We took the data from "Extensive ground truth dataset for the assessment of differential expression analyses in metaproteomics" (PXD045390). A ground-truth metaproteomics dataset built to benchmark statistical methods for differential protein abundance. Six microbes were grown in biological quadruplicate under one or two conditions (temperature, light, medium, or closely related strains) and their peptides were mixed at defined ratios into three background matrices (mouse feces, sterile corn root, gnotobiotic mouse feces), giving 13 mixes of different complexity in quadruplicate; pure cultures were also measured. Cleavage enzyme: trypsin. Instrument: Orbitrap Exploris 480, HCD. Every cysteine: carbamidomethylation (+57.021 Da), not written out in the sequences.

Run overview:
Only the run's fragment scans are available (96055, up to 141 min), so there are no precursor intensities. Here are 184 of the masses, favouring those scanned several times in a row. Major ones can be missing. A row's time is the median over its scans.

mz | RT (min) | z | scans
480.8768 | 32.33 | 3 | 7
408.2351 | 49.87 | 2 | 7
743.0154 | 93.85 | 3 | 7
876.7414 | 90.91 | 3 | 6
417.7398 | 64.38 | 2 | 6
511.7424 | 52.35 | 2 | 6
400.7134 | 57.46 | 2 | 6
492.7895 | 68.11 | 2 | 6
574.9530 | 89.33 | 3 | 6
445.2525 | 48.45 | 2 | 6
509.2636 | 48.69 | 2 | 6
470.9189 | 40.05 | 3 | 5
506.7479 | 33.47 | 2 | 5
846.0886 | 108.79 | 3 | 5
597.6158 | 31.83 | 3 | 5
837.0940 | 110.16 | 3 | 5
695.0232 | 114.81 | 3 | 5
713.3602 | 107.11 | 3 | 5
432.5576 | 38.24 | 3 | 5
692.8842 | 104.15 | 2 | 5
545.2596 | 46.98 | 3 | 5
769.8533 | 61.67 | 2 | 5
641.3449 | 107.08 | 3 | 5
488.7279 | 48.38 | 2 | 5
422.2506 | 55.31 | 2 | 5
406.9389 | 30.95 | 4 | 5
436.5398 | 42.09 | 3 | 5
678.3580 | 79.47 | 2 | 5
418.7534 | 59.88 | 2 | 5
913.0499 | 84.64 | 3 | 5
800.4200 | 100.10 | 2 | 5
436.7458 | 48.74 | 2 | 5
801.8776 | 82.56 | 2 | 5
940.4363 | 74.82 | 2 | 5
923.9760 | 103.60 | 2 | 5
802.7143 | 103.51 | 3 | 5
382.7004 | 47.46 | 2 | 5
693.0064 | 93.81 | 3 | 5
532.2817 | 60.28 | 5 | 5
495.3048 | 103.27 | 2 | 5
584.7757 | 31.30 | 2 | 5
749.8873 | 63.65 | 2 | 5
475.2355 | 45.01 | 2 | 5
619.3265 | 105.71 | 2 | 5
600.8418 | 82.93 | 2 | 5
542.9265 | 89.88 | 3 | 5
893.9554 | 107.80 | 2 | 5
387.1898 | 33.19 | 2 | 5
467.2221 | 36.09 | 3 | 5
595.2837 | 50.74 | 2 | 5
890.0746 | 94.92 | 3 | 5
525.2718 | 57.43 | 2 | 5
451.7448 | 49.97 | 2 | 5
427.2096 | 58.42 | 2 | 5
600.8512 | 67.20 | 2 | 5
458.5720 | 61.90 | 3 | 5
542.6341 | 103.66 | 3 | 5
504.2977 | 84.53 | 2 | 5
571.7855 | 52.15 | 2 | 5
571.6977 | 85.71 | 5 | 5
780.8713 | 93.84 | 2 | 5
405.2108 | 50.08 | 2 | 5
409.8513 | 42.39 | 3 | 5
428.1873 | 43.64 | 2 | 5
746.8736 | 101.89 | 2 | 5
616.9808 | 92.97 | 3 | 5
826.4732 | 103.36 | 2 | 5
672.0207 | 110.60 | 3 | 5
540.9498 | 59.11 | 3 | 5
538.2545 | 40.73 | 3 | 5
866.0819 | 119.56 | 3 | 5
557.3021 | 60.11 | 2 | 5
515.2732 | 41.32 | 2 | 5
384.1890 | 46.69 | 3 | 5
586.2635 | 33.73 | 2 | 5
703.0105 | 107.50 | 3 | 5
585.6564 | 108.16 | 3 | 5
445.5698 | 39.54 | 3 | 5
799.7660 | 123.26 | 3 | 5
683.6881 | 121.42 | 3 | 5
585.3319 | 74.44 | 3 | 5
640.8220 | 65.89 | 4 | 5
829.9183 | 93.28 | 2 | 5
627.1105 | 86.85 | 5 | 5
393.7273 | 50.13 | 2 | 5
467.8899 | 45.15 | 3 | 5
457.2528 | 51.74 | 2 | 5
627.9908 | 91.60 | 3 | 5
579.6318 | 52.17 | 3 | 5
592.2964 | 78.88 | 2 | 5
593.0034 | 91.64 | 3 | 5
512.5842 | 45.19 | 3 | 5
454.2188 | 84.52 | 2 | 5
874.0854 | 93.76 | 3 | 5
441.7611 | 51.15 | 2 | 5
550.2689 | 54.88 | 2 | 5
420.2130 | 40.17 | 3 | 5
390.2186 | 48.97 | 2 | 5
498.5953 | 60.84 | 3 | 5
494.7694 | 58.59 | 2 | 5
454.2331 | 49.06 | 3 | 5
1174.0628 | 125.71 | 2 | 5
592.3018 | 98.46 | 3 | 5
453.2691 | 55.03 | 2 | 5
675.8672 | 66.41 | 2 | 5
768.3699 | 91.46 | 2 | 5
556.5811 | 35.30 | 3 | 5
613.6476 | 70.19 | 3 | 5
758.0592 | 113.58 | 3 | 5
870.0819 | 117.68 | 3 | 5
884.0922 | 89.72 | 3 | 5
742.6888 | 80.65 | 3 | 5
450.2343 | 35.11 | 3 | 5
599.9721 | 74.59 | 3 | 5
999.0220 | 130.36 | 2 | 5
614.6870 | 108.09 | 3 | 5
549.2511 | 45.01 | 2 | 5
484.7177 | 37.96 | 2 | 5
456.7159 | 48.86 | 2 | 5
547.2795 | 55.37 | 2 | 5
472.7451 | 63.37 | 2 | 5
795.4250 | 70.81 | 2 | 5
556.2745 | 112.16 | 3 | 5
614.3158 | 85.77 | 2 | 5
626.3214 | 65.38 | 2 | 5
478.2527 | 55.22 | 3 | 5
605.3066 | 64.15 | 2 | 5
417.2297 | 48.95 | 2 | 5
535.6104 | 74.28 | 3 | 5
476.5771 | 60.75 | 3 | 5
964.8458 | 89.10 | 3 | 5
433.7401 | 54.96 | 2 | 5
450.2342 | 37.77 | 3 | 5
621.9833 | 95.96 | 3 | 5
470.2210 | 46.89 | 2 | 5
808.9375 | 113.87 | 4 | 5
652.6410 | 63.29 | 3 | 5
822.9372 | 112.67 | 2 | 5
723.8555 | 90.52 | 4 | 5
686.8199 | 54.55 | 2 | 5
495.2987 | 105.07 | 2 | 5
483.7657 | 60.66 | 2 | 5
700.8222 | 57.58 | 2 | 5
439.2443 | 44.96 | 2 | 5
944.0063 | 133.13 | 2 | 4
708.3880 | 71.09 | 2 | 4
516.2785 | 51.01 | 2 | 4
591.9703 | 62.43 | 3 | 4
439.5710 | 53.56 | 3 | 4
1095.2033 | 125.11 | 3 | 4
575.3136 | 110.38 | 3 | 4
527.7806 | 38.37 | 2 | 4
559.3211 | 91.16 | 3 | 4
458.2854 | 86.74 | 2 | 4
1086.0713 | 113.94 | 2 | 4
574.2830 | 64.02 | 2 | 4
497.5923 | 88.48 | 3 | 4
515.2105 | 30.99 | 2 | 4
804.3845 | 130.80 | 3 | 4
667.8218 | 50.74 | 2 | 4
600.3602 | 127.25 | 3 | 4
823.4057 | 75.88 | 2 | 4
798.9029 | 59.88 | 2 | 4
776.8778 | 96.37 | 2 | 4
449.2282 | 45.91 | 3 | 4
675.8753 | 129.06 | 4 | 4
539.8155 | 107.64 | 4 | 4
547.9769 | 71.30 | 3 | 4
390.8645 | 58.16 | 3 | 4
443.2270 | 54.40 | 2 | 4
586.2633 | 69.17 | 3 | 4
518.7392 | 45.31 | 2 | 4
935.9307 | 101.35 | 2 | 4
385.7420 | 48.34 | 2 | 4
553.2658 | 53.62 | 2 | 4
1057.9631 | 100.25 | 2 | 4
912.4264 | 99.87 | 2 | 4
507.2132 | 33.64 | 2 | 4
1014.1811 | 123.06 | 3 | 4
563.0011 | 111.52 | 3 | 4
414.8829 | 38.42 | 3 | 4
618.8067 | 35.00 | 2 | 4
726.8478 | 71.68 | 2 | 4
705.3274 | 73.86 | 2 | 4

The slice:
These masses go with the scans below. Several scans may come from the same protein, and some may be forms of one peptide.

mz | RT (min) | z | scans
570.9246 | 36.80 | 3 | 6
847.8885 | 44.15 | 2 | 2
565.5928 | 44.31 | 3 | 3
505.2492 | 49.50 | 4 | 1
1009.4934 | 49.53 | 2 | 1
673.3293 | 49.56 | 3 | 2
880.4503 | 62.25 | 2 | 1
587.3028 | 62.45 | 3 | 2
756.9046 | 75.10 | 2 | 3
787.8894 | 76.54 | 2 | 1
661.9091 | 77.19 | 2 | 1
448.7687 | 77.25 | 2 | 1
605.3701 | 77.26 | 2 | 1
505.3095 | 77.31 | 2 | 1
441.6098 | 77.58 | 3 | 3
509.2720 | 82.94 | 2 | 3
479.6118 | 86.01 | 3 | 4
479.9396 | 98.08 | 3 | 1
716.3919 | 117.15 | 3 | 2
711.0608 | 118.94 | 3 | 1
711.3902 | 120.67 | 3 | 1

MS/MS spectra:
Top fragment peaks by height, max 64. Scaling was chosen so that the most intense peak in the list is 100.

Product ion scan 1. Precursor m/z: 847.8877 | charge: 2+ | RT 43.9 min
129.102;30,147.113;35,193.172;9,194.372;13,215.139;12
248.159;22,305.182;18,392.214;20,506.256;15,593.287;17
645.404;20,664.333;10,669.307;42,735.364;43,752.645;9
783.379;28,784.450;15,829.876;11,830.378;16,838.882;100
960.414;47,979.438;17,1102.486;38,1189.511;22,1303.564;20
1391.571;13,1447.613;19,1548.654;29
Fragment annotation:
y1-H2O+ 129.102
y1+ 147.113
a2+ 215.139
y2+ 248.159
y3+ 305.182
y4+ 392.214
y5+ 506.256
y6+ 593.287
y7+ 664.333
y13++ 669.307
y8+ 735.364
y15++ 783.379
precursor-H2O++ 838.882
b8+ 960.414
y10+ 979.438
b10+ 1102.486
b11+ 1189.511
b12+ 1303.564
b14+ 1447.613
b15+ 1548.654
Ranked matches:
1. ELDAMREDAASNSGTK	99%

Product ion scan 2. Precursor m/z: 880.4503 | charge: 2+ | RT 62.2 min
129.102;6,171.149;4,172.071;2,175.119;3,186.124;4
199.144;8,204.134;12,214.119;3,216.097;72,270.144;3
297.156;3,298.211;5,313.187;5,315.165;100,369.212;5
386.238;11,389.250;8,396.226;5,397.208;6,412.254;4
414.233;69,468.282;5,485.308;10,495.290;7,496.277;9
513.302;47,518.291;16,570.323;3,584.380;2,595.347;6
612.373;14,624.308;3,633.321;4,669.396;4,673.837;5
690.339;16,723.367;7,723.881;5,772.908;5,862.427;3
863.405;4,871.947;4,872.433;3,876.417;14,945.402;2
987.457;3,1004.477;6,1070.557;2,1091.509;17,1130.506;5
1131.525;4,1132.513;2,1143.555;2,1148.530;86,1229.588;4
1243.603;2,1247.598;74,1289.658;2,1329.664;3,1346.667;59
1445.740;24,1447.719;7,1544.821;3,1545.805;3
Fragment annotation:
y1-H2O+ 129.102
internal VV-CO 171.149
y2-H2O+ 186.124
internal VV 199.144
y2+ 204.134
internal NV 214.119
b2+ 216.097
b3-H2O+ 297.156
internal VVV 298.211
internal NVV 313.187
b3+ 315.165
a4+ 386.238
y4+ 389.250
b4-H2O+ 396.226
b4-NH3+ 397.208
internal NVVV 412.254
b4+ 414.233
a5+ 485.308
b5-H2O+ 495.290
b5-NH3+ 496.277
b5+ 513.302
y5+ 518.291
b6-NH3+ 595.347
b6+ 612.373
y12++ 624.308
y6+ 633.321
b7+ 669.396
y13++ 673.837
y7+ 690.339
y14++ 723.367
y15++ 772.908
y8+ 876.417
y9-NH3+ 987.457
y9+ 1004.477
b10+ 1070.557
y10+ 1091.509
y11+ 1148.530
y12-H2O+ 1229.588
y12+ 1247.598
y13+ 1346.667
y14+ 1445.740
Ranked matches:
1. TNVVVVGSQWGDEGKGK	99%

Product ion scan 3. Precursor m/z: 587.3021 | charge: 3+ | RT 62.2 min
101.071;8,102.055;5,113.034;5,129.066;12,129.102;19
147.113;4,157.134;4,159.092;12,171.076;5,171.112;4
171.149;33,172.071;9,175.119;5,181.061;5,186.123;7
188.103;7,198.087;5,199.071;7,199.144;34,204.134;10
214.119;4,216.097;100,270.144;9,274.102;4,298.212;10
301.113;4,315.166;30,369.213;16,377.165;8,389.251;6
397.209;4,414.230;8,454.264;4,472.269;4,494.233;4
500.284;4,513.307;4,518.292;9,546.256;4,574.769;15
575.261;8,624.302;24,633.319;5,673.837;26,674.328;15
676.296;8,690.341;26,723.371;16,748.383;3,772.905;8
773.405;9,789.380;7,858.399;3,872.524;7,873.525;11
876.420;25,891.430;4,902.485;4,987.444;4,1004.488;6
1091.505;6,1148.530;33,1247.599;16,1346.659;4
Same neutral mass as scan 2, at another charge and at about the same time. The peaks in common include that scan's y10+, y11+, y12+, y12++, y13+, y13++, y14++ and y15++.
Fragment annotation:
imm. Q 101.071
imm. E 102.055
y1-H2O+ 129.102
y1+ 147.113
imm. W 159.092
internal VV-CO 171.149
y2-H2O+ 186.123
a2+ 188.103
b2-H2O+ 198.087
b2-NH3+ 199.071
internal VV 199.144
y2+ 204.134
internal NV 214.119
b2+ 216.097
internal VVV 298.212
b3+ 315.166
y4+ 389.251
b4-NH3+ 397.209
b4+ 414.230
y9-NH3++ 494.233
y5-H2O+ 500.284
b5+ 513.307
y5+ 518.292
y10++ 546.256
y11++ 574.769
y12++ 624.302
y6+ 633.319
y13++ 673.837
y7+ 690.341
y14++ 723.371
y15++ 772.905
y15++ iso1 773.405
y8+ 876.420
y9-NH3+ 987.444
y10+ 1091.505
y11+ 1148.530
y12+ 1247.599
y13+ 1346.659
Ranked matches:
1. TNVVVVGSQWGDEGKGK	99%

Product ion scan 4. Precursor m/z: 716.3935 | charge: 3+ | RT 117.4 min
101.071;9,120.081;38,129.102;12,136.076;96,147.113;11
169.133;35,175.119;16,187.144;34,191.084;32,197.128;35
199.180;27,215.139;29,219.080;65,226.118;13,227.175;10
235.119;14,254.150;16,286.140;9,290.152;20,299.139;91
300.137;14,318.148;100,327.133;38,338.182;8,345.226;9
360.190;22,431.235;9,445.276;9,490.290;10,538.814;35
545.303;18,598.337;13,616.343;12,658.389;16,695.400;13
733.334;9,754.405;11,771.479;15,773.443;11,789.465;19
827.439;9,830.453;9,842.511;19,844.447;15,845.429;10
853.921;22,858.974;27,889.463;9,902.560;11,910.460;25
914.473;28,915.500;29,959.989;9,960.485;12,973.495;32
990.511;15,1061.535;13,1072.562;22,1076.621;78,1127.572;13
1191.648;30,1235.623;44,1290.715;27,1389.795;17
Fragment annotation:
y1+ 175.119
a2+ 191.084
internal LI-CO 199.180
b2+ 219.080
internal LI 227.175
internal PH 235.119
b3-CH4SO+ 254.150
a3+ 290.152
b3-H2O+ 300.137
b3+ 318.148
y3+ 345.226
b4+ 431.235
y9++ 490.290
y10++ 538.814
y5+ 545.303
y6+ 658.389
y13++ 695.400
y7+ 771.479
y15++ 773.443
y16++ 830.453
y8+ 842.511
y17++ 858.974
y10+ 1076.621
y11+ 1191.648
y12+ 1290.715
y13+ 1389.795
Ranked matches:
1. M(ox)AVIGNGVVVDPHALIAEIGR	99%
Likely interfering peptide: TLEPLAEDNTFSTQFLYR, charge 3, m/z 715.69; its peaks: b2+ 215.139, y2+ 338.182, y4+ 598.337, y6+ 827.439, y7+ 914.473, y8+ 1061.535

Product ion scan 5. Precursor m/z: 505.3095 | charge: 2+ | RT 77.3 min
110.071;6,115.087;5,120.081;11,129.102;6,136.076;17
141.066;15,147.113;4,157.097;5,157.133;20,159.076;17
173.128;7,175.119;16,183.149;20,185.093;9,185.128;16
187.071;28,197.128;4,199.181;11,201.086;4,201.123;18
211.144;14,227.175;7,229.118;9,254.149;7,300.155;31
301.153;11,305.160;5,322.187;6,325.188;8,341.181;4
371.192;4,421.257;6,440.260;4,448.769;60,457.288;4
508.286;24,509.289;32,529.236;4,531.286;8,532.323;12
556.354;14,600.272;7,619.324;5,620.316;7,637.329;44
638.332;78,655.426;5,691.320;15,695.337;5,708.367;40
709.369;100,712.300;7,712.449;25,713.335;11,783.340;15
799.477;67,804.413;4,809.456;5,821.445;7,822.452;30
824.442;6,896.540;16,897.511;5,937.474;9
Fragment annotation:
y1-H2O+ 129.102
y1+ 147.113
a2+ 183.149
b2+ 211.144
internal PSGV 341.181
y4-NH3+ 440.260
y9++ 448.769
y4+ 457.288
y5+ 556.354
y6+ 655.426
y7+ 712.449
y8+ 799.477
y9+ 896.540
Ranked matches:
1. LPSGVVRPGK	99%

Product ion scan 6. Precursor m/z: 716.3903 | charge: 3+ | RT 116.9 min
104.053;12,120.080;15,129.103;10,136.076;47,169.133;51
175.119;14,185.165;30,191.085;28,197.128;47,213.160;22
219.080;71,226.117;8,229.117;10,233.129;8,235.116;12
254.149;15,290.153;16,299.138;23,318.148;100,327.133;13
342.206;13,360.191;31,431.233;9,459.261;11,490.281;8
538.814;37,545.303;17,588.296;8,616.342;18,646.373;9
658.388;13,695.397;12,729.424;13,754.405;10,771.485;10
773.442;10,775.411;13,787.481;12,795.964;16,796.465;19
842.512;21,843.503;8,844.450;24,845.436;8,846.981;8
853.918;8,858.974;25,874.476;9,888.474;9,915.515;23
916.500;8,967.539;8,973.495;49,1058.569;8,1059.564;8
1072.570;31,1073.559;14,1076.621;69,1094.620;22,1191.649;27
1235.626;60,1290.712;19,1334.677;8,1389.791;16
Same precursor as scan 4 and at about the same time. The peaks in common include that scan's y10+, y10++, y11+, y12+, y13+, y13++, y15++ and y17++.
Fragment annotation:
imm. M 104.053
y1+ 175.119
internal VI-CO 185.165
a2+ 191.085
internal VI 213.160
b2+ 219.080
b3-CH4SO+ 254.149
a3+ 290.153
b3+ 318.148
b4+ 431.233
y10++ 538.814
y5+ 545.303
y6+ 658.388
y13++ 695.397
y15++ 773.442
y8+ 842.512
y17++ 858.974
y18++ 915.515
y10+ 1076.621
y11+ 1191.649
y12+ 1290.712
y13+ 1389.791
Ranked matches:
1. M(ox)AVIGNGVVVDPHALIAEIGR	99%

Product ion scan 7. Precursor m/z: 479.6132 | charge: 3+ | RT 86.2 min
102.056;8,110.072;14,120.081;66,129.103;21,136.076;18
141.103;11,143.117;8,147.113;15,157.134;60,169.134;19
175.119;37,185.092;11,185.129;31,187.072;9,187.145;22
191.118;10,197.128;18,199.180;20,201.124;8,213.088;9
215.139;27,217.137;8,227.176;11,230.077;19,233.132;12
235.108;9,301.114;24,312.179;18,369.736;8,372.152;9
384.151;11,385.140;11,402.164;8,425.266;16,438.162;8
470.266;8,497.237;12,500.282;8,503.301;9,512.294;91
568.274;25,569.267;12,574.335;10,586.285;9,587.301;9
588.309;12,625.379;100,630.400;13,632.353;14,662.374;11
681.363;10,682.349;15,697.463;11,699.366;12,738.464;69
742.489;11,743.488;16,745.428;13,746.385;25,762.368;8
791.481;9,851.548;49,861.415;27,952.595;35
Fragment annotation:
imm. H 110.072
a2+ 157.134
y1+ 175.119
b2+ 185.129
internal AD 187.072
internal TL-CO 187.145
internal TL-H2O 197.128
internal LI-CO 199.180
internal LS 201.124
internal TL 215.139
internal LI 227.176
internal DN 230.077
internal ADN 301.114
y2+ 312.179
y6++ 369.736
internal ADNA 372.152
internal DNAT 402.164
y3+ 425.266
y4+ 512.294
b6-H2O+ 568.274
b6+ 586.285
y5+ 625.379
y12++ 662.374
b7-H2O+ 681.363
b7-NH3+ 682.349
b7+ 699.366
y6+ 738.464
y7+ 851.548
y8+ 952.595
Ranked matches:
1. IADNATLILSLHR	99%

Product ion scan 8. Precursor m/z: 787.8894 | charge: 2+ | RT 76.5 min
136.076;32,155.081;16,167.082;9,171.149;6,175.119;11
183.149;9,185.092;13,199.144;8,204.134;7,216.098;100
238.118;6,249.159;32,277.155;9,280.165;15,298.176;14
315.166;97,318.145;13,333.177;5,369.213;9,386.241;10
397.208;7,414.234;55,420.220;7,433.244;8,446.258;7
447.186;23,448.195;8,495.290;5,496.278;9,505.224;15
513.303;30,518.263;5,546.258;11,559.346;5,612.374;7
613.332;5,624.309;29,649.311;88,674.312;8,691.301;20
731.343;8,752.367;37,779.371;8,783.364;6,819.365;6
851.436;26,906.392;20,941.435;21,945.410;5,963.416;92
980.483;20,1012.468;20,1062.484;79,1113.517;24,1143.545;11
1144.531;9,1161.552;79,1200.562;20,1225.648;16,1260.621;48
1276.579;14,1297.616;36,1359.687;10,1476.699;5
Against scan 3, this peptide measures about 185.12 Da lighter. Recurring here: that scan's b2+, b3+, b4+, b5+ and y2+. Moved by the same mass: that scan's y5+ to 333.177 (y3+ here), y7+ to 505.224 (y5+ here), y8+ to 691.301 (y6+ here), y10+ to 906.392 (y8+ here), y11+ to 963.416 (y9+ here).
Fragment annotation:
internal VV-CO 171.149
internal VV 199.144
y2+ 204.134
b2+ 216.098
b3+ 315.166
y3+ 333.177
a4+ 386.241
b4-NH3+ 397.208
b4+ 414.234
b5-H2O+ 495.290
b5-NH3+ 496.278
y5+ 505.224
b5+ 513.303
b6+ 612.374
y6+ 691.301
y7+ 819.365
y8+ 906.392
y9-H2O+ 945.410
y9+ 963.416
y10+ 1062.484
y11-H2O+ 1143.545
y11-NH3+ 1144.531
y11+ 1161.552
y12+ 1260.621
y13+ 1359.687
Ranked matches:
1. TNVVVVGSQWGDEGK	99%

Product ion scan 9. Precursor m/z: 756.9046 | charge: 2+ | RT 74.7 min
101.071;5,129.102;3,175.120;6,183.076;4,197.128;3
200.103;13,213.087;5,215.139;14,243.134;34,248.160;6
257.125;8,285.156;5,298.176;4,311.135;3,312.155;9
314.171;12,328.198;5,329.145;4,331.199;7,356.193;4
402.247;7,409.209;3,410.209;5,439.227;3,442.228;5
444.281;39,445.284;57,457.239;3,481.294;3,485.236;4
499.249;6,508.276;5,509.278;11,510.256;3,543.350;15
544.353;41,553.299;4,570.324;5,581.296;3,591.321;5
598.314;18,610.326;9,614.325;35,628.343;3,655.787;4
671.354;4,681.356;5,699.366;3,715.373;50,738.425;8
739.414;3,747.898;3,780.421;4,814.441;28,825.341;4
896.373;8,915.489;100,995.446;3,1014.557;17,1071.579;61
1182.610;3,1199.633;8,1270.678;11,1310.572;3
Fragment annotation:
imm. Q 101.071
y1+ 175.120
internal AQ 200.103
internal PD 213.087
a2+ 215.139
b2+ 243.134
internal AQG 257.125
internal QGV 285.156
internal VTP 298.176
internal EAQ-H2O 311.135
b3+ 314.171
internal EAQ 329.145
internal AQGV 356.193
y3+ 402.247
b4+ 442.228
b5+ 499.249
a6+ 570.324
b6-NH3+ 581.296
y11-H2O++ 591.321
b6+ 598.314
y5+ 614.325
b7-H2O+ 681.356
b7+ 699.366
y6+ 715.373
precursor-H2O++ 747.898
b8-H2O+ 780.421
y7+ 814.441
y8+ 915.489
y9+ 1014.557
y10+ 1071.579
y11-NH3+ 1182.610
y11+ 1199.633
y12+ 1270.678
Ranked matches:
1. LEAQGVTVTPDNLR	99%
Likely interfering peptide: TTPSMVAFSDDGER, charge 2, m/z 756.84; its peaks: y7+ 825.341, y8+ 896.373, y9+ 995.446, y12+ 1310.572

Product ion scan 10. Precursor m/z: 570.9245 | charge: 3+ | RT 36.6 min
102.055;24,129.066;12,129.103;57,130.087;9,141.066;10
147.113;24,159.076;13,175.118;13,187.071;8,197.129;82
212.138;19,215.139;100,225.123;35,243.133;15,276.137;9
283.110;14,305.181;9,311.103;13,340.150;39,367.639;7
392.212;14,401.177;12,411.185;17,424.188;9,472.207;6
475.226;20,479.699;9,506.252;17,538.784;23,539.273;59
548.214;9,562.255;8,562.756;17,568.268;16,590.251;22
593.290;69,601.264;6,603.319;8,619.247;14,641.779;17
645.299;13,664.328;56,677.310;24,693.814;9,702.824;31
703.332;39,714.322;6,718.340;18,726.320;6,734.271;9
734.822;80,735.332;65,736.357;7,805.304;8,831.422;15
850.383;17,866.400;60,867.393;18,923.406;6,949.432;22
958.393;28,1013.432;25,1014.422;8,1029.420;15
Compared with scan 1, this peptide measures about 15.99 Da heavier. Shared peaks include scan 1's y1+, y3+, y4+, y5+, y6+ and y7+. Shifted by that mass, divided by the ion's charge: scan 1's y13++ to 677.310.
Fragment annotation:
a1+ 102.055
y1-H2O+ 129.103
y1-NH3+ 130.087
internal AS-H2O 141.066
y1+ 147.113
internal AS 159.076
internal DA 187.071
a2+ 215.139
b2-H2O+ 225.123
b2+ 243.133
y3+ 305.181
b3-H2O+ 340.150
y4+ 392.212
internal RED 401.177
b4-H2O+ 411.185
b8-H2O++ 479.699
y5+ 506.252
internal M(ox)RED 548.214
y11++ 568.268
y6+ 593.290
y12++ 641.779
y7+ 664.328
y13++ 677.310
y14-CH4SO++ 702.824
b6-H2O+ 714.322
y8-NH3+ 718.340
y14-NH3++ 726.320
y14++ 734.822
y9+ 850.383
b8-H2O+ 958.393
b9-H2O+ 1029.420
Ranked matches:
1. ELDAM(ox)REDAASNSGTK	99%
Likely interfering peptide: KM(ox)YLDANDR, charge 2, m/z 571.27; its peaks: y1+ 175.118, b2+ 276.137, y4+ 475.226, y5+ 590.251, y6+ 703.332, y7+ 866.400, y8+ 1013.432

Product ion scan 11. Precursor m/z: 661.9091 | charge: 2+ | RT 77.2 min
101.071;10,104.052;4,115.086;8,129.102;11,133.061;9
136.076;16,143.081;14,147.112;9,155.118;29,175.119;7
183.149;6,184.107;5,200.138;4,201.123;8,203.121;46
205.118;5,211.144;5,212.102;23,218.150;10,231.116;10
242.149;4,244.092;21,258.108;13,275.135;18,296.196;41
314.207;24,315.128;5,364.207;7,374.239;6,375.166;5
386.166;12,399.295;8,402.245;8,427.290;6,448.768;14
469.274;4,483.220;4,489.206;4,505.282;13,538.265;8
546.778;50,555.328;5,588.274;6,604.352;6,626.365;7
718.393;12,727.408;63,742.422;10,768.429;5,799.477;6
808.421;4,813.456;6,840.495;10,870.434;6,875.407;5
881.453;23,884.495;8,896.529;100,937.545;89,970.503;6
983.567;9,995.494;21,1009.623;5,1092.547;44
Compared with scan 5, this peptide measures about 313.20 Da heavier. Shared peaks include scan 5's y1+, y8+, y9+ and y9++.
Fragment annotation:
y1-H2O+ 129.102
y1+ 147.112
b2+ 201.123
b3-H2O+ 296.196
b3+ 314.207
a4+ 399.295
b4+ 427.290
y9++ 448.768
y8+ 799.477
y9+ 896.529
Ranked matches:
1. LSLLPSGVVRPGK	90%
Likely interfering peptide: VMPNYNVMGVAK, charge 2, m/z 661.83; its peaks: y2+ 218.150, b2+ 231.116, y4+ 374.239, y5+ 505.282, y6+ 604.352, y7+ 718.393, y8+ 881.453, y9+ 995.494, y10+ 1092.547

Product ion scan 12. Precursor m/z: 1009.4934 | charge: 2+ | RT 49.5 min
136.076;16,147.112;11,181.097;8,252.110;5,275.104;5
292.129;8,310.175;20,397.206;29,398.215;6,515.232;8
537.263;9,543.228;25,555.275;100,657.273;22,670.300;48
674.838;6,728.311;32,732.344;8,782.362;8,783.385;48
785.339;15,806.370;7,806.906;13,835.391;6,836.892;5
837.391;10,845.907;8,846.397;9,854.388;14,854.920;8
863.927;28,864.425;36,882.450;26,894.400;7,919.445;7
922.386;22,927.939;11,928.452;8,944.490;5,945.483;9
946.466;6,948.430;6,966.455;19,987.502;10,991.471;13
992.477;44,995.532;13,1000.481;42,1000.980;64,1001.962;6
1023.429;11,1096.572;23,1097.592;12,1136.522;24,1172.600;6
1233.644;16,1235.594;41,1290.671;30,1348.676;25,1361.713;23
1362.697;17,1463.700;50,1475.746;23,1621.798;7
Fragment annotation:
imm. Y 136.076
y1+ 147.112
internal HN 252.110
b2-NH3+ 275.104
b2+ 292.129
y2+ 310.175
y3+ 397.206
a5+ 515.232
y5-H2O+ 537.263
b5+ 543.228
y5+ 555.275
b6+ 657.273
y6+ 670.300
b13++ 674.838
b7+ 728.311
b14++ 732.344
y7+ 783.385
b8+ 785.339
y15++ 806.906
b17-H2O++ 845.907
b17-NH3++ 846.397
b17++ 854.920
y17++ 863.927
y17++ iso1 864.425
y8+ 882.450
a9+ 894.400
y18-NH3++ 919.445
b9+ 922.386
b18-NH3++ 927.939
y9+ 995.532
precursor-H2O++ 1000.481
precursor-NH3++ 1000.980
b10+ 1023.429
y10+ 1096.572
b11+ 1136.522
y11+ 1233.644
b12+ 1235.594
y12+ 1290.671
b13+ 1348.676
y13+ 1361.713
b14+ 1463.700
y14+ 1475.746
b16+ 1621.798
Ranked matches:
1. YQGGHNAGHTLVIDGTSYK	99%

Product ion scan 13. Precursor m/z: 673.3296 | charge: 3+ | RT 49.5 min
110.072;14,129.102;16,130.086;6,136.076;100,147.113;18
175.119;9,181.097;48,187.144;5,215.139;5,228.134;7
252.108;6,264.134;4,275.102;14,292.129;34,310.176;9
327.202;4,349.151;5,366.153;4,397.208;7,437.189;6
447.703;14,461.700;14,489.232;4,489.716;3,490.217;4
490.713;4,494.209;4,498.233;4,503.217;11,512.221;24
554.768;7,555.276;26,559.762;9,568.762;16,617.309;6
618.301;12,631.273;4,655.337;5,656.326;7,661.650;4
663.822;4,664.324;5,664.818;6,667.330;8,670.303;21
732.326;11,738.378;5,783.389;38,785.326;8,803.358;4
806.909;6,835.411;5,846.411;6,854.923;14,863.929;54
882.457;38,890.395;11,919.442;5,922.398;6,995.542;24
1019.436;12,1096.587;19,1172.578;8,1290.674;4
The same neutral mass as scan 12, at another charge and at about the same time. Shared peaks include scan 12's y6+, y7+, y8+, y9+, y10+, y12+, y15++ and y17++.
Fragment annotation:
imm. H 110.072
y1-H2O+ 129.102
y1-NH3+ 130.086
imm. Y 136.076
y1+ 147.113
internal TL-CO 187.144
internal TL 215.139
internal HN 252.108
a2+ 264.134
b2-NH3+ 275.102
b2+ 292.129
y2+ 310.176
b3+ 349.151
internal GGHN 366.153
y3+ 397.208
b9++ 461.700
b10-H2O++ 503.217
b10++ 512.221
y5+ 555.276
b11-H2O++ 559.762
b11++ 568.762
b12++ 618.301
precursor-H2O+++ 667.330
y6+ 670.303
y14++ 738.378
y7+ 783.389
b8+ 785.326
y15++ 806.909
y16++ 835.411
y17-H2O++ 854.923
y17++ 863.929
y8+ 882.457
y18-NH3++ 919.442
b9+ 922.398
y9+ 995.542
y10+ 1096.587
y12+ 1290.674
Ranked matches:
1. YQGGHNAGHTLVIDGTSYK	99%

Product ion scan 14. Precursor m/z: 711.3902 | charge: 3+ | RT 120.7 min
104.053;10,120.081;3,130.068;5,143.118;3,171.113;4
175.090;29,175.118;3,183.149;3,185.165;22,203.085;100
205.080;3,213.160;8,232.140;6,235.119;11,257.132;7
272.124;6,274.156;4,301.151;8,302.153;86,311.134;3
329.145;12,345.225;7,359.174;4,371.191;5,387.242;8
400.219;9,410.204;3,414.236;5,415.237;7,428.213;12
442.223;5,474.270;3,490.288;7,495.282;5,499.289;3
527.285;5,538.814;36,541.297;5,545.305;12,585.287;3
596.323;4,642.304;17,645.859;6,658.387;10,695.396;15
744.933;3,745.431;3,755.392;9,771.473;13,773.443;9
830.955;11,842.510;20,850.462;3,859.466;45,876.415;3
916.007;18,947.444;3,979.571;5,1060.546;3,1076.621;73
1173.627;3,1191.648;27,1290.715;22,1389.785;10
Relative to scan 6, this peptide measures about 15.00 Da lighter. The peaks in common include that scan's y8+, y10+, y10++, y11+, y12+, y13+, y13++ and y15++.
Fragment annotation:
imm. M 104.053
internal AV-CO 143.118
internal AV 171.113
a2+ 175.090
y1+ 175.118
internal VI-CO 185.165
b2+ 203.085
internal VI 213.160
y2+ 232.140
internal PH 235.119
internal N(deam)GV 272.124
a3+ 274.156
b3+ 302.153
internal GN(deam)GV 329.145
y3+ 345.225
internal N(deam)GVV 371.191
a4+ 387.242
b4+ 415.237
y4+ 474.270
y9++ 490.288
y10++ 538.814
y5+ 545.305
y11++ 596.323
y12++ 645.859
y6+ 658.387
y13++ 695.396
y14++ 744.933
y14++ iso1 745.431
y7+ 771.473
y15++ 773.443
y16++ 830.955
y8+ 842.510
y17-H2O++ 850.462
y17++ 859.466
y18++ 916.007
y9+ 979.571
y10+ 1076.621
y11-H2O+ 1173.627
y11+ 1191.648
y12+ 1290.715
y13+ 1389.785
Ranked matches:
1. MAVIGN(deam)GVVVDPHALIAEIGR	99%

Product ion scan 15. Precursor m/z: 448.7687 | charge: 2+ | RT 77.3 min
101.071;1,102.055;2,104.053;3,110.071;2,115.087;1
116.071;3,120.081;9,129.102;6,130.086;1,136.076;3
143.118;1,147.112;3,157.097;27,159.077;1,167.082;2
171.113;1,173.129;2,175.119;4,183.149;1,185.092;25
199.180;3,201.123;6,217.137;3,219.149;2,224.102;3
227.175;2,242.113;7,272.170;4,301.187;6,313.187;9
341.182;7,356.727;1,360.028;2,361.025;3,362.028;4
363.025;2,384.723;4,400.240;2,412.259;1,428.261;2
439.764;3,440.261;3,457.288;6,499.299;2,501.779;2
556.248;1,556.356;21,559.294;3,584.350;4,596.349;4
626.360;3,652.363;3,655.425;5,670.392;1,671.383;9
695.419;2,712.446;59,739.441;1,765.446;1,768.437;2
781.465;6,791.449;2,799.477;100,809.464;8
Compared with scan 5, this peptide measures about 113.08 Da lighter. The peaks in common include scan 5's y1+, y4+, y5+, y6+, y7+ and y8+.
Fragment annotation:
y1-H2O+ 129.102
y1-NH3+ 130.086
y1+ 147.112
a2+ 157.097
b2-H2O+ 167.082
b2+ 185.092
b3-H2O+ 224.102
b3+ 242.113
y3+ 301.187
a4+ 313.187
b4+ 341.182
y7++ 356.727
y8++ 400.240
precursor-H2O++ 439.764
y4+ 457.288
y5+ 556.356
b6+ 596.349
y6+ 655.425
y7-NH3+ 695.419
y7+ 712.446
y8-H2O+ 781.465
y8+ 799.477
Ranked matches:
1. PSGVVRPGK	99%

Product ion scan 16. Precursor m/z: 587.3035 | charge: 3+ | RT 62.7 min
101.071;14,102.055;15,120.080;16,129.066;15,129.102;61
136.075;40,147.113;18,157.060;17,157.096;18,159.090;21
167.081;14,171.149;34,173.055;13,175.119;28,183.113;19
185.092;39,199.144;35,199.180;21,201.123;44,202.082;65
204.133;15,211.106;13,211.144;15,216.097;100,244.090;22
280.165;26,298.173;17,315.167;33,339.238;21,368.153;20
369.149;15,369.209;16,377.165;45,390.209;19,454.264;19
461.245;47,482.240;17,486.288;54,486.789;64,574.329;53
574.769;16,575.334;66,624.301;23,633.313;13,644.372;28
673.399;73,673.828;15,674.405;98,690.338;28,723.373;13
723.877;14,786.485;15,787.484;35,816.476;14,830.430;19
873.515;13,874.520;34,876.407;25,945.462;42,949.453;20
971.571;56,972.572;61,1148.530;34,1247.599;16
The same neutral mass as scan 2, at another charge and at about the same time. Recurring here: scan 2's y6+, y7+, y8+, y11+, y12+, y12++, y13++ and y14++.
Fragment annotation:
imm. Q 101.071
imm. E 102.055
y1-H2O+ 129.102
y1+ 147.113
imm. W 159.090
y2+ 204.133
b2+ 216.097
b3+ 315.167
y11++ 574.769
y12++ 624.301
y6+ 633.313
y13++ 673.828
y7+ 690.338
y14++ 723.373
y14++ iso1 723.877
y8+ 876.407
y11+ 1148.530
y12+ 1247.599
Ranked matches:
1. TNVVVVGSQWGDEGKGK	99%
Likely interfering peptide: SNPSIVIASAGR, charge 2, m/z 586.32; its peaks: y1+ 175.119, b2+ 202.082, y4+ 390.209, y5+ 461.245, y6+ 574.329, y7+ 673.399, y8+ 786.485, y9+ 873.515

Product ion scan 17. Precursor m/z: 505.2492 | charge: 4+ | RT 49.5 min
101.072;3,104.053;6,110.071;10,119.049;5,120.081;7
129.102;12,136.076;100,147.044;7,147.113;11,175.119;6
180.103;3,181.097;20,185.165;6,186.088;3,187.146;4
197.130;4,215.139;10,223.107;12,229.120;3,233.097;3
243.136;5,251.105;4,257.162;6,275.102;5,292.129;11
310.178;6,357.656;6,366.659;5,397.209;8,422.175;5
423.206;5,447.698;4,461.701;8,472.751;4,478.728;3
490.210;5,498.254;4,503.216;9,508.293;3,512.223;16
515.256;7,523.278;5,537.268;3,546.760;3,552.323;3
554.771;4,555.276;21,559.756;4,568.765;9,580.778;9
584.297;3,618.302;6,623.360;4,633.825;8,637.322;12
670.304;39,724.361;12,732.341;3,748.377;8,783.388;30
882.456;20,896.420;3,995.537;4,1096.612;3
The same neutral mass as scan 13, in a different charge state and at about the same time. The peaks in common include scan 13's y1+, y2+, y3+, y5+, y6+, y7+, y8+ and y9+.
Fragment annotation:
imm. Q 101.072
imm. H 110.071
y1-H2O+ 129.102
imm. Y 136.076
y1+ 147.113
internal QG 186.088
internal TL-CO 187.146
internal TL-H2O 197.130
internal TL 215.139
internal SY-CO 223.107
internal ID 229.120
internal SY 251.105
b2-NH3+ 275.102
b2+ 292.129
y2+ 310.178
y3+ 397.209
b9++ 461.701
y4+ 498.254
b10-H2O++ 503.216
b10++ 512.223
y5-H2O+ 537.268
y5+ 555.276
b11-H2O++ 559.756
b11++ 568.765
b12++ 618.302
y12-NH3++ 637.322
y6+ 670.304
y7+ 783.388
y8+ 882.456
y9+ 995.537
Ranked matches:
1. YQGGHNAGHTLVIDGTSYK	99%

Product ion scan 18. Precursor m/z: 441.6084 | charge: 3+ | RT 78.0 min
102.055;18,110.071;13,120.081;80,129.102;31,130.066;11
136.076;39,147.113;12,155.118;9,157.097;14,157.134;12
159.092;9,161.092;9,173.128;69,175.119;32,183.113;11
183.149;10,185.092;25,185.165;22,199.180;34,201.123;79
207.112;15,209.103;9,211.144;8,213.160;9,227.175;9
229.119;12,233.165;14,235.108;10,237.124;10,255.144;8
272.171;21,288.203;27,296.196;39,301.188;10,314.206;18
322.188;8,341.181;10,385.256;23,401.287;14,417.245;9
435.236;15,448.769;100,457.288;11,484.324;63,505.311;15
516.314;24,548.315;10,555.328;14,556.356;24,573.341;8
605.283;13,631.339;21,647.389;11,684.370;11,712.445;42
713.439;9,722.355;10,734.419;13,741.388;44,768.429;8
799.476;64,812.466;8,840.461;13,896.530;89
The same neutral mass as scan 11, at another charge. The peaks in common include that scan's b2+, b3+, y1+, y8+, y9+ and y9++.
Fragment annotation:
y1-H2O+ 129.102
y1+ 147.113
a2+ 173.128
b2-H2O+ 183.113
b2+ 201.123
b3-H2O+ 296.196
y3+ 301.188
b3+ 314.206
internal PSGV 341.181
y9++ 448.769
y4+ 457.288
y10++ 505.311
y5+ 556.356
y7+ 712.445
y8+ 799.476
y9+ 896.530
Ranked matches:
1. LSLLPSGVVRPGK	99%
Likely interfering peptide: FSVLPYR, charge 2, m/z 441.25; its peaks: y1+ 175.119, b2+ 235.108, y3+ 435.236, y4+ 548.315, y5+ 647.389, y6+ 734.419

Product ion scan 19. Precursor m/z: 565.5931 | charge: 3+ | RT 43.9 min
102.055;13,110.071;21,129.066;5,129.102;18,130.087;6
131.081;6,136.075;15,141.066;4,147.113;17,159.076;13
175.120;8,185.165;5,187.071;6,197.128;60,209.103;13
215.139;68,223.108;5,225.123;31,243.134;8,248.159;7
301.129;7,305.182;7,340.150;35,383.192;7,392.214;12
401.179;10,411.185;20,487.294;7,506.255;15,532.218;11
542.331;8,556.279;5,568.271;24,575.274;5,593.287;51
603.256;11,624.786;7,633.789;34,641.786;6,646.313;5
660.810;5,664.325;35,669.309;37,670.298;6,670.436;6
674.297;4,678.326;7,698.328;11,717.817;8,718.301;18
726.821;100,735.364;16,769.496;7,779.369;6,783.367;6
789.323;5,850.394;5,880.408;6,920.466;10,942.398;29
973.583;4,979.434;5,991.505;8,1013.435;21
The same neutral mass as scan 1, at another charge and at about the same time. The peaks in common include scan 1's y4+, y5+, y6+, y7+, y8+, y10+, y13++ and y15++.
Fragment annotation:
a1+ 102.055
y1-H2O+ 129.102
y1-NH3+ 130.087
internal AS-CO 131.081
internal AS-H2O 141.066
y1+ 147.113
internal AS 159.076
internal DA 187.071
a2+ 215.139
b2-H2O+ 225.123
b2+ 243.134
y2+ 248.159
y3+ 305.182
b3-H2O+ 340.150
y4+ 392.214
internal RED 401.179
b4-H2O+ 411.185
y5+ 506.255
internal MRED 532.218
y11++ 568.271
y6-H2O+ 575.274
y6+ 593.287
y12-H2O++ 624.786
y12++ 633.789
y7-H2O+ 646.313
y7+ 664.325
y13++ 669.309
b6-H2O+ 698.328
y14-H2O++ 717.817
y14-NH3++ 718.301
y14++ 726.821
y8+ 735.364
y15++ 783.367
y9+ 850.394
b8-H2O+ 942.398
y10+ 979.434
b9-H2O+ 1013.435
Ranked matches:
1. ELDAMREDAASNSGTK	99%

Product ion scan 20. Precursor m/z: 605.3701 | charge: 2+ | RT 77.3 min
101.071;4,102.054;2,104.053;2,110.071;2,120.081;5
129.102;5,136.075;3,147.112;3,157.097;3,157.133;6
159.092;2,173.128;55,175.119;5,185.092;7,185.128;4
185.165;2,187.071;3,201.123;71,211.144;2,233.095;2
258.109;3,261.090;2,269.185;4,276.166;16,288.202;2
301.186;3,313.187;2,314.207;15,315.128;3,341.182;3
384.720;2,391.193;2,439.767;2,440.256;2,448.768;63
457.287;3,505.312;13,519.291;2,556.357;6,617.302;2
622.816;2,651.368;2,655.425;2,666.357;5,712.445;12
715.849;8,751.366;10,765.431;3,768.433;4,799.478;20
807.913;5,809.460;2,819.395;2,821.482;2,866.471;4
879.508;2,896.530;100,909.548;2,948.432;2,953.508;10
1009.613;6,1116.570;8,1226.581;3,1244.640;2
Compared with scan 18, this peptide measures about 113.08 Da lighter. The peaks in common include scan 18's y3+, y4+, y5+, y7+, y8+, y9+, y9++ and y10++. Moved by the same mass: scan 18's b3+ to 201.123 (b2+ here).
Fragment annotation:
y1-H2O+ 129.102
y1+ 147.112
internal GV 157.097
a2+ 173.128
internal PS 185.092
b2+ 201.123
internal LP 211.144
y3+ 301.186
b3+ 314.207
internal PSGV 341.182
y9-H2O++ 439.767
y9++ 448.768
y4+ 457.287
y10++ 505.312
y5+ 556.357
y6+ 655.425
y7+ 712.445
y8+ 799.478
y9-NH3+ 879.508
y9+ 896.530
b9+ 909.548
y10+ 1009.613
Ranked matches:
1. SLLPSGVVRPGK	99%

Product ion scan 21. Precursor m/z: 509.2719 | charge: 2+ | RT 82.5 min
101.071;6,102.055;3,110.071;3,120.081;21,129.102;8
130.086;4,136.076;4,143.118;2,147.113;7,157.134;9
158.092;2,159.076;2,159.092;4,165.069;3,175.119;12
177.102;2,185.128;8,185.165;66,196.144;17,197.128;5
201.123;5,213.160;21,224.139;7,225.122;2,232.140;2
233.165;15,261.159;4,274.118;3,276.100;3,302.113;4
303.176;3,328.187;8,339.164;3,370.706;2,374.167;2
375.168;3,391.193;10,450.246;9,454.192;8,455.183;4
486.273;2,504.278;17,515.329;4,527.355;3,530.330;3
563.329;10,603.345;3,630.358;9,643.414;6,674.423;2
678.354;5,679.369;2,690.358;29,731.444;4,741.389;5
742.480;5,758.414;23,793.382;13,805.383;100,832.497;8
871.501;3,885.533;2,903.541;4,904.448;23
Fragment annotation:
imm. E 102.055
y1-NH3+ 158.092
imm. W 159.092
y1+ 175.119
a2+ 185.165
internal LS 201.123
b2+ 213.160
internal DW-CO 274.118
internal DW 302.113
b3+ 328.187
y3-NH3+ 374.167
y3+ 391.193
y4+ 504.278
y5+ 690.358
y6+ 805.383
y7+ 904.448
Ranked matches:
1. IVDWLSER	99%
Likely interfering peptide: IATGFGPIIK, charge 2, m/z 508.81; its peaks: y1+ 147.113, b2+ 185.128, y5+ 527.355, y6+ 674.423, y7+ 731.444, y8+ 832.497

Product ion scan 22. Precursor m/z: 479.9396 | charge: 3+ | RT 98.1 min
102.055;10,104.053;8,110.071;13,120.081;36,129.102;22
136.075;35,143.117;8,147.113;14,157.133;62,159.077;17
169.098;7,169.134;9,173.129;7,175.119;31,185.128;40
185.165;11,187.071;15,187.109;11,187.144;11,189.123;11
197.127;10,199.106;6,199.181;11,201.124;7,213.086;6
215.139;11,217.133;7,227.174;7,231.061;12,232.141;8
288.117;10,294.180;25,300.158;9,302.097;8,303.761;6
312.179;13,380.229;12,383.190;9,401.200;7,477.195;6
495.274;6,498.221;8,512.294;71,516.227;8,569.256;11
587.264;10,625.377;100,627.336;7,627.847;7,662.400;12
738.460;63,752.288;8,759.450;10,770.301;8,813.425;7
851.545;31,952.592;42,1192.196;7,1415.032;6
Compared with scan 7, the neutral mass is about 0.98 Da heavier. Shared peaks include that scan's b2+, y1+, y2+, y4+, y5+, y6+, y7+ and y8+. Moved by the same mass: that scan's b6+ to 587.264.
Fragment annotation:
imm. H 110.071
a2+ 157.133
internal AD-CO 159.077
internal LS-CO 173.129
y1+ 175.119
b2+ 185.128
internal AD 187.071
internal TL-CO 187.144
internal TL-H2O 197.127
internal LI-CO 199.181
internal LS 201.124
internal TL 215.139
internal LI 227.174
internal DN(deam) 231.061
internal N(deam)AT 288.117
b3+ 300.158
internal ADN(deam) 302.097
y2+ 312.179
internal N(deam)ATL 401.200
y4-NH3+ 495.274
y4+ 512.294
b6-H2O+ 569.256
b6+ 587.264
y5+ 625.377
y11++ 627.336
y6+ 738.460
b8+ 813.425
y7+ 851.545
y8+ 952.592
Ranked matches:
1. IADN(deam)ATLILSLHR	95%

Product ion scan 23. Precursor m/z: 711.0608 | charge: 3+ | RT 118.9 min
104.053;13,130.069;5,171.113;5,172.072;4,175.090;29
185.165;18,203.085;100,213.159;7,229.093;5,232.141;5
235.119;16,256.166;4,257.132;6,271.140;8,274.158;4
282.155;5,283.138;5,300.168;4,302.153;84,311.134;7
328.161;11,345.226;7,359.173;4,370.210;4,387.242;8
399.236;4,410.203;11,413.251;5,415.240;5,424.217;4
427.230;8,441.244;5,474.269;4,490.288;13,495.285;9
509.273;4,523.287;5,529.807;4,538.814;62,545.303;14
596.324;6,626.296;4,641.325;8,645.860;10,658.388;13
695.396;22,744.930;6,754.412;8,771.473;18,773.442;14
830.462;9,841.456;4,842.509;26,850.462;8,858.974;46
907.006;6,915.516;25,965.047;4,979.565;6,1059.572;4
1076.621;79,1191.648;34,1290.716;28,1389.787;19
Relative to scan 14, this peptide measures about 0.99 Da lighter. Recurring here: that scan's y11+, y11++, y12+, y12++, y13+, y13++, y14++ and y15++. Moved by the same mass, divided by the ion's charge: that scan's y16++ to 830.462, y17++ to 858.974, y18++ to 915.516.
Fragment annotation:
imm. M 104.053
internal AV 171.113
internal GN 172.072
a2+ 175.090
internal VI-CO 185.165
b2+ 203.085
internal VI 213.159
internal GNG 229.093
y2+ 232.141
internal PH 235.119
internal GVV 256.166
internal NGV 271.140
a3+ 274.158
b3+ 302.153
internal GNGV 328.161
y3+ 345.226
internal NGVV 370.210
a4+ 387.242
b4+ 415.240
y4+ 474.269
y9++ 490.288
y10-H2O++ 529.807
y10++ 538.814
y5+ 545.303
y11++ 596.324
b7-NH3+ 626.296
y12++ 645.860
y6+ 658.388
y13++ 695.396
y14++ 744.930
y7+ 771.473
y15++ 773.442
y16++ 830.462
b9+ 841.456
y8+ 842.509
y17-NH3++ 850.462
y17++ 858.974
y18-NH3++ 907.006
y18++ 915.516
y19++ 965.047
y9+ 979.565
y10+ 1076.621
y11+ 1191.648
y12+ 1290.716
y13+ 1389.787
Ranked matches:
1. MAVIGNGVVVDPHALIAEIGR	99%

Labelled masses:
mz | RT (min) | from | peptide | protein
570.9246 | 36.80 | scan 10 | ELDAM(ox)REDAASNSGTK | purA
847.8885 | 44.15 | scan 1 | ELDAMREDAASNSGTK | purA
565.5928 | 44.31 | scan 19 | ELDAMREDAASNSGTK | purA
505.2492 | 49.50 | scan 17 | YQGGHNAGHTLVIDGTSYK | purA
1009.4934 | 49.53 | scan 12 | YQGGHNAGHTLVIDGTSYK | purA
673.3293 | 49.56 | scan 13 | YQGGHNAGHTLVIDGTSYK | purA
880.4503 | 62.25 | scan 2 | TNVVVVGSQWGDEGKGK | purA
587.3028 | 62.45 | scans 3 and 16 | TNVVVVGSQWGDEGKGK | purA
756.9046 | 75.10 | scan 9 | LEAQGVTVTPDNLR | purA
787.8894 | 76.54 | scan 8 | TNVVVVGSQWGDEGK | purA
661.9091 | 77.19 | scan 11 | LSLLPSGVVRPGK | purA
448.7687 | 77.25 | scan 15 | PSGVVRPGK | purA
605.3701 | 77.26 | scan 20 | SLLPSGVVRPGK | purA
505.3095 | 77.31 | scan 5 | LPSGVVRPGK | purA
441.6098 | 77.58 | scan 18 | LSLLPSGVVRPGK | purA
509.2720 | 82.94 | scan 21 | IVDWLSER | purA
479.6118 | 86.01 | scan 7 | IADNATLILSLHR | purA
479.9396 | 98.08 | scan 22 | IADN(deam)ATLILSLHR | purA
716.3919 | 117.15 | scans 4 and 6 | M(ox)AVIGNGVVVDPHALIAEIGR | purA
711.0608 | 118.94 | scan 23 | MAVIGNGVVVDPHALIAEIGR | purA
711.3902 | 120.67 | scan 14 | MAVIGN(deam)GVVVDPHALIAEIGR | purA

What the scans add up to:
- Scans 1, 2, 3, 4, 5, 6, 7, 8, 9, 10, 11, 12, 13, 14, 15, 16, 17, 18, 19, 20, 21, 22 and 23: 12 peptides of Adenylosuccinate synthetase (purA, Q1MCS2, Rhizobium johnstonii). These scans cover residues 2-26 and 33-128 of its 432 residues.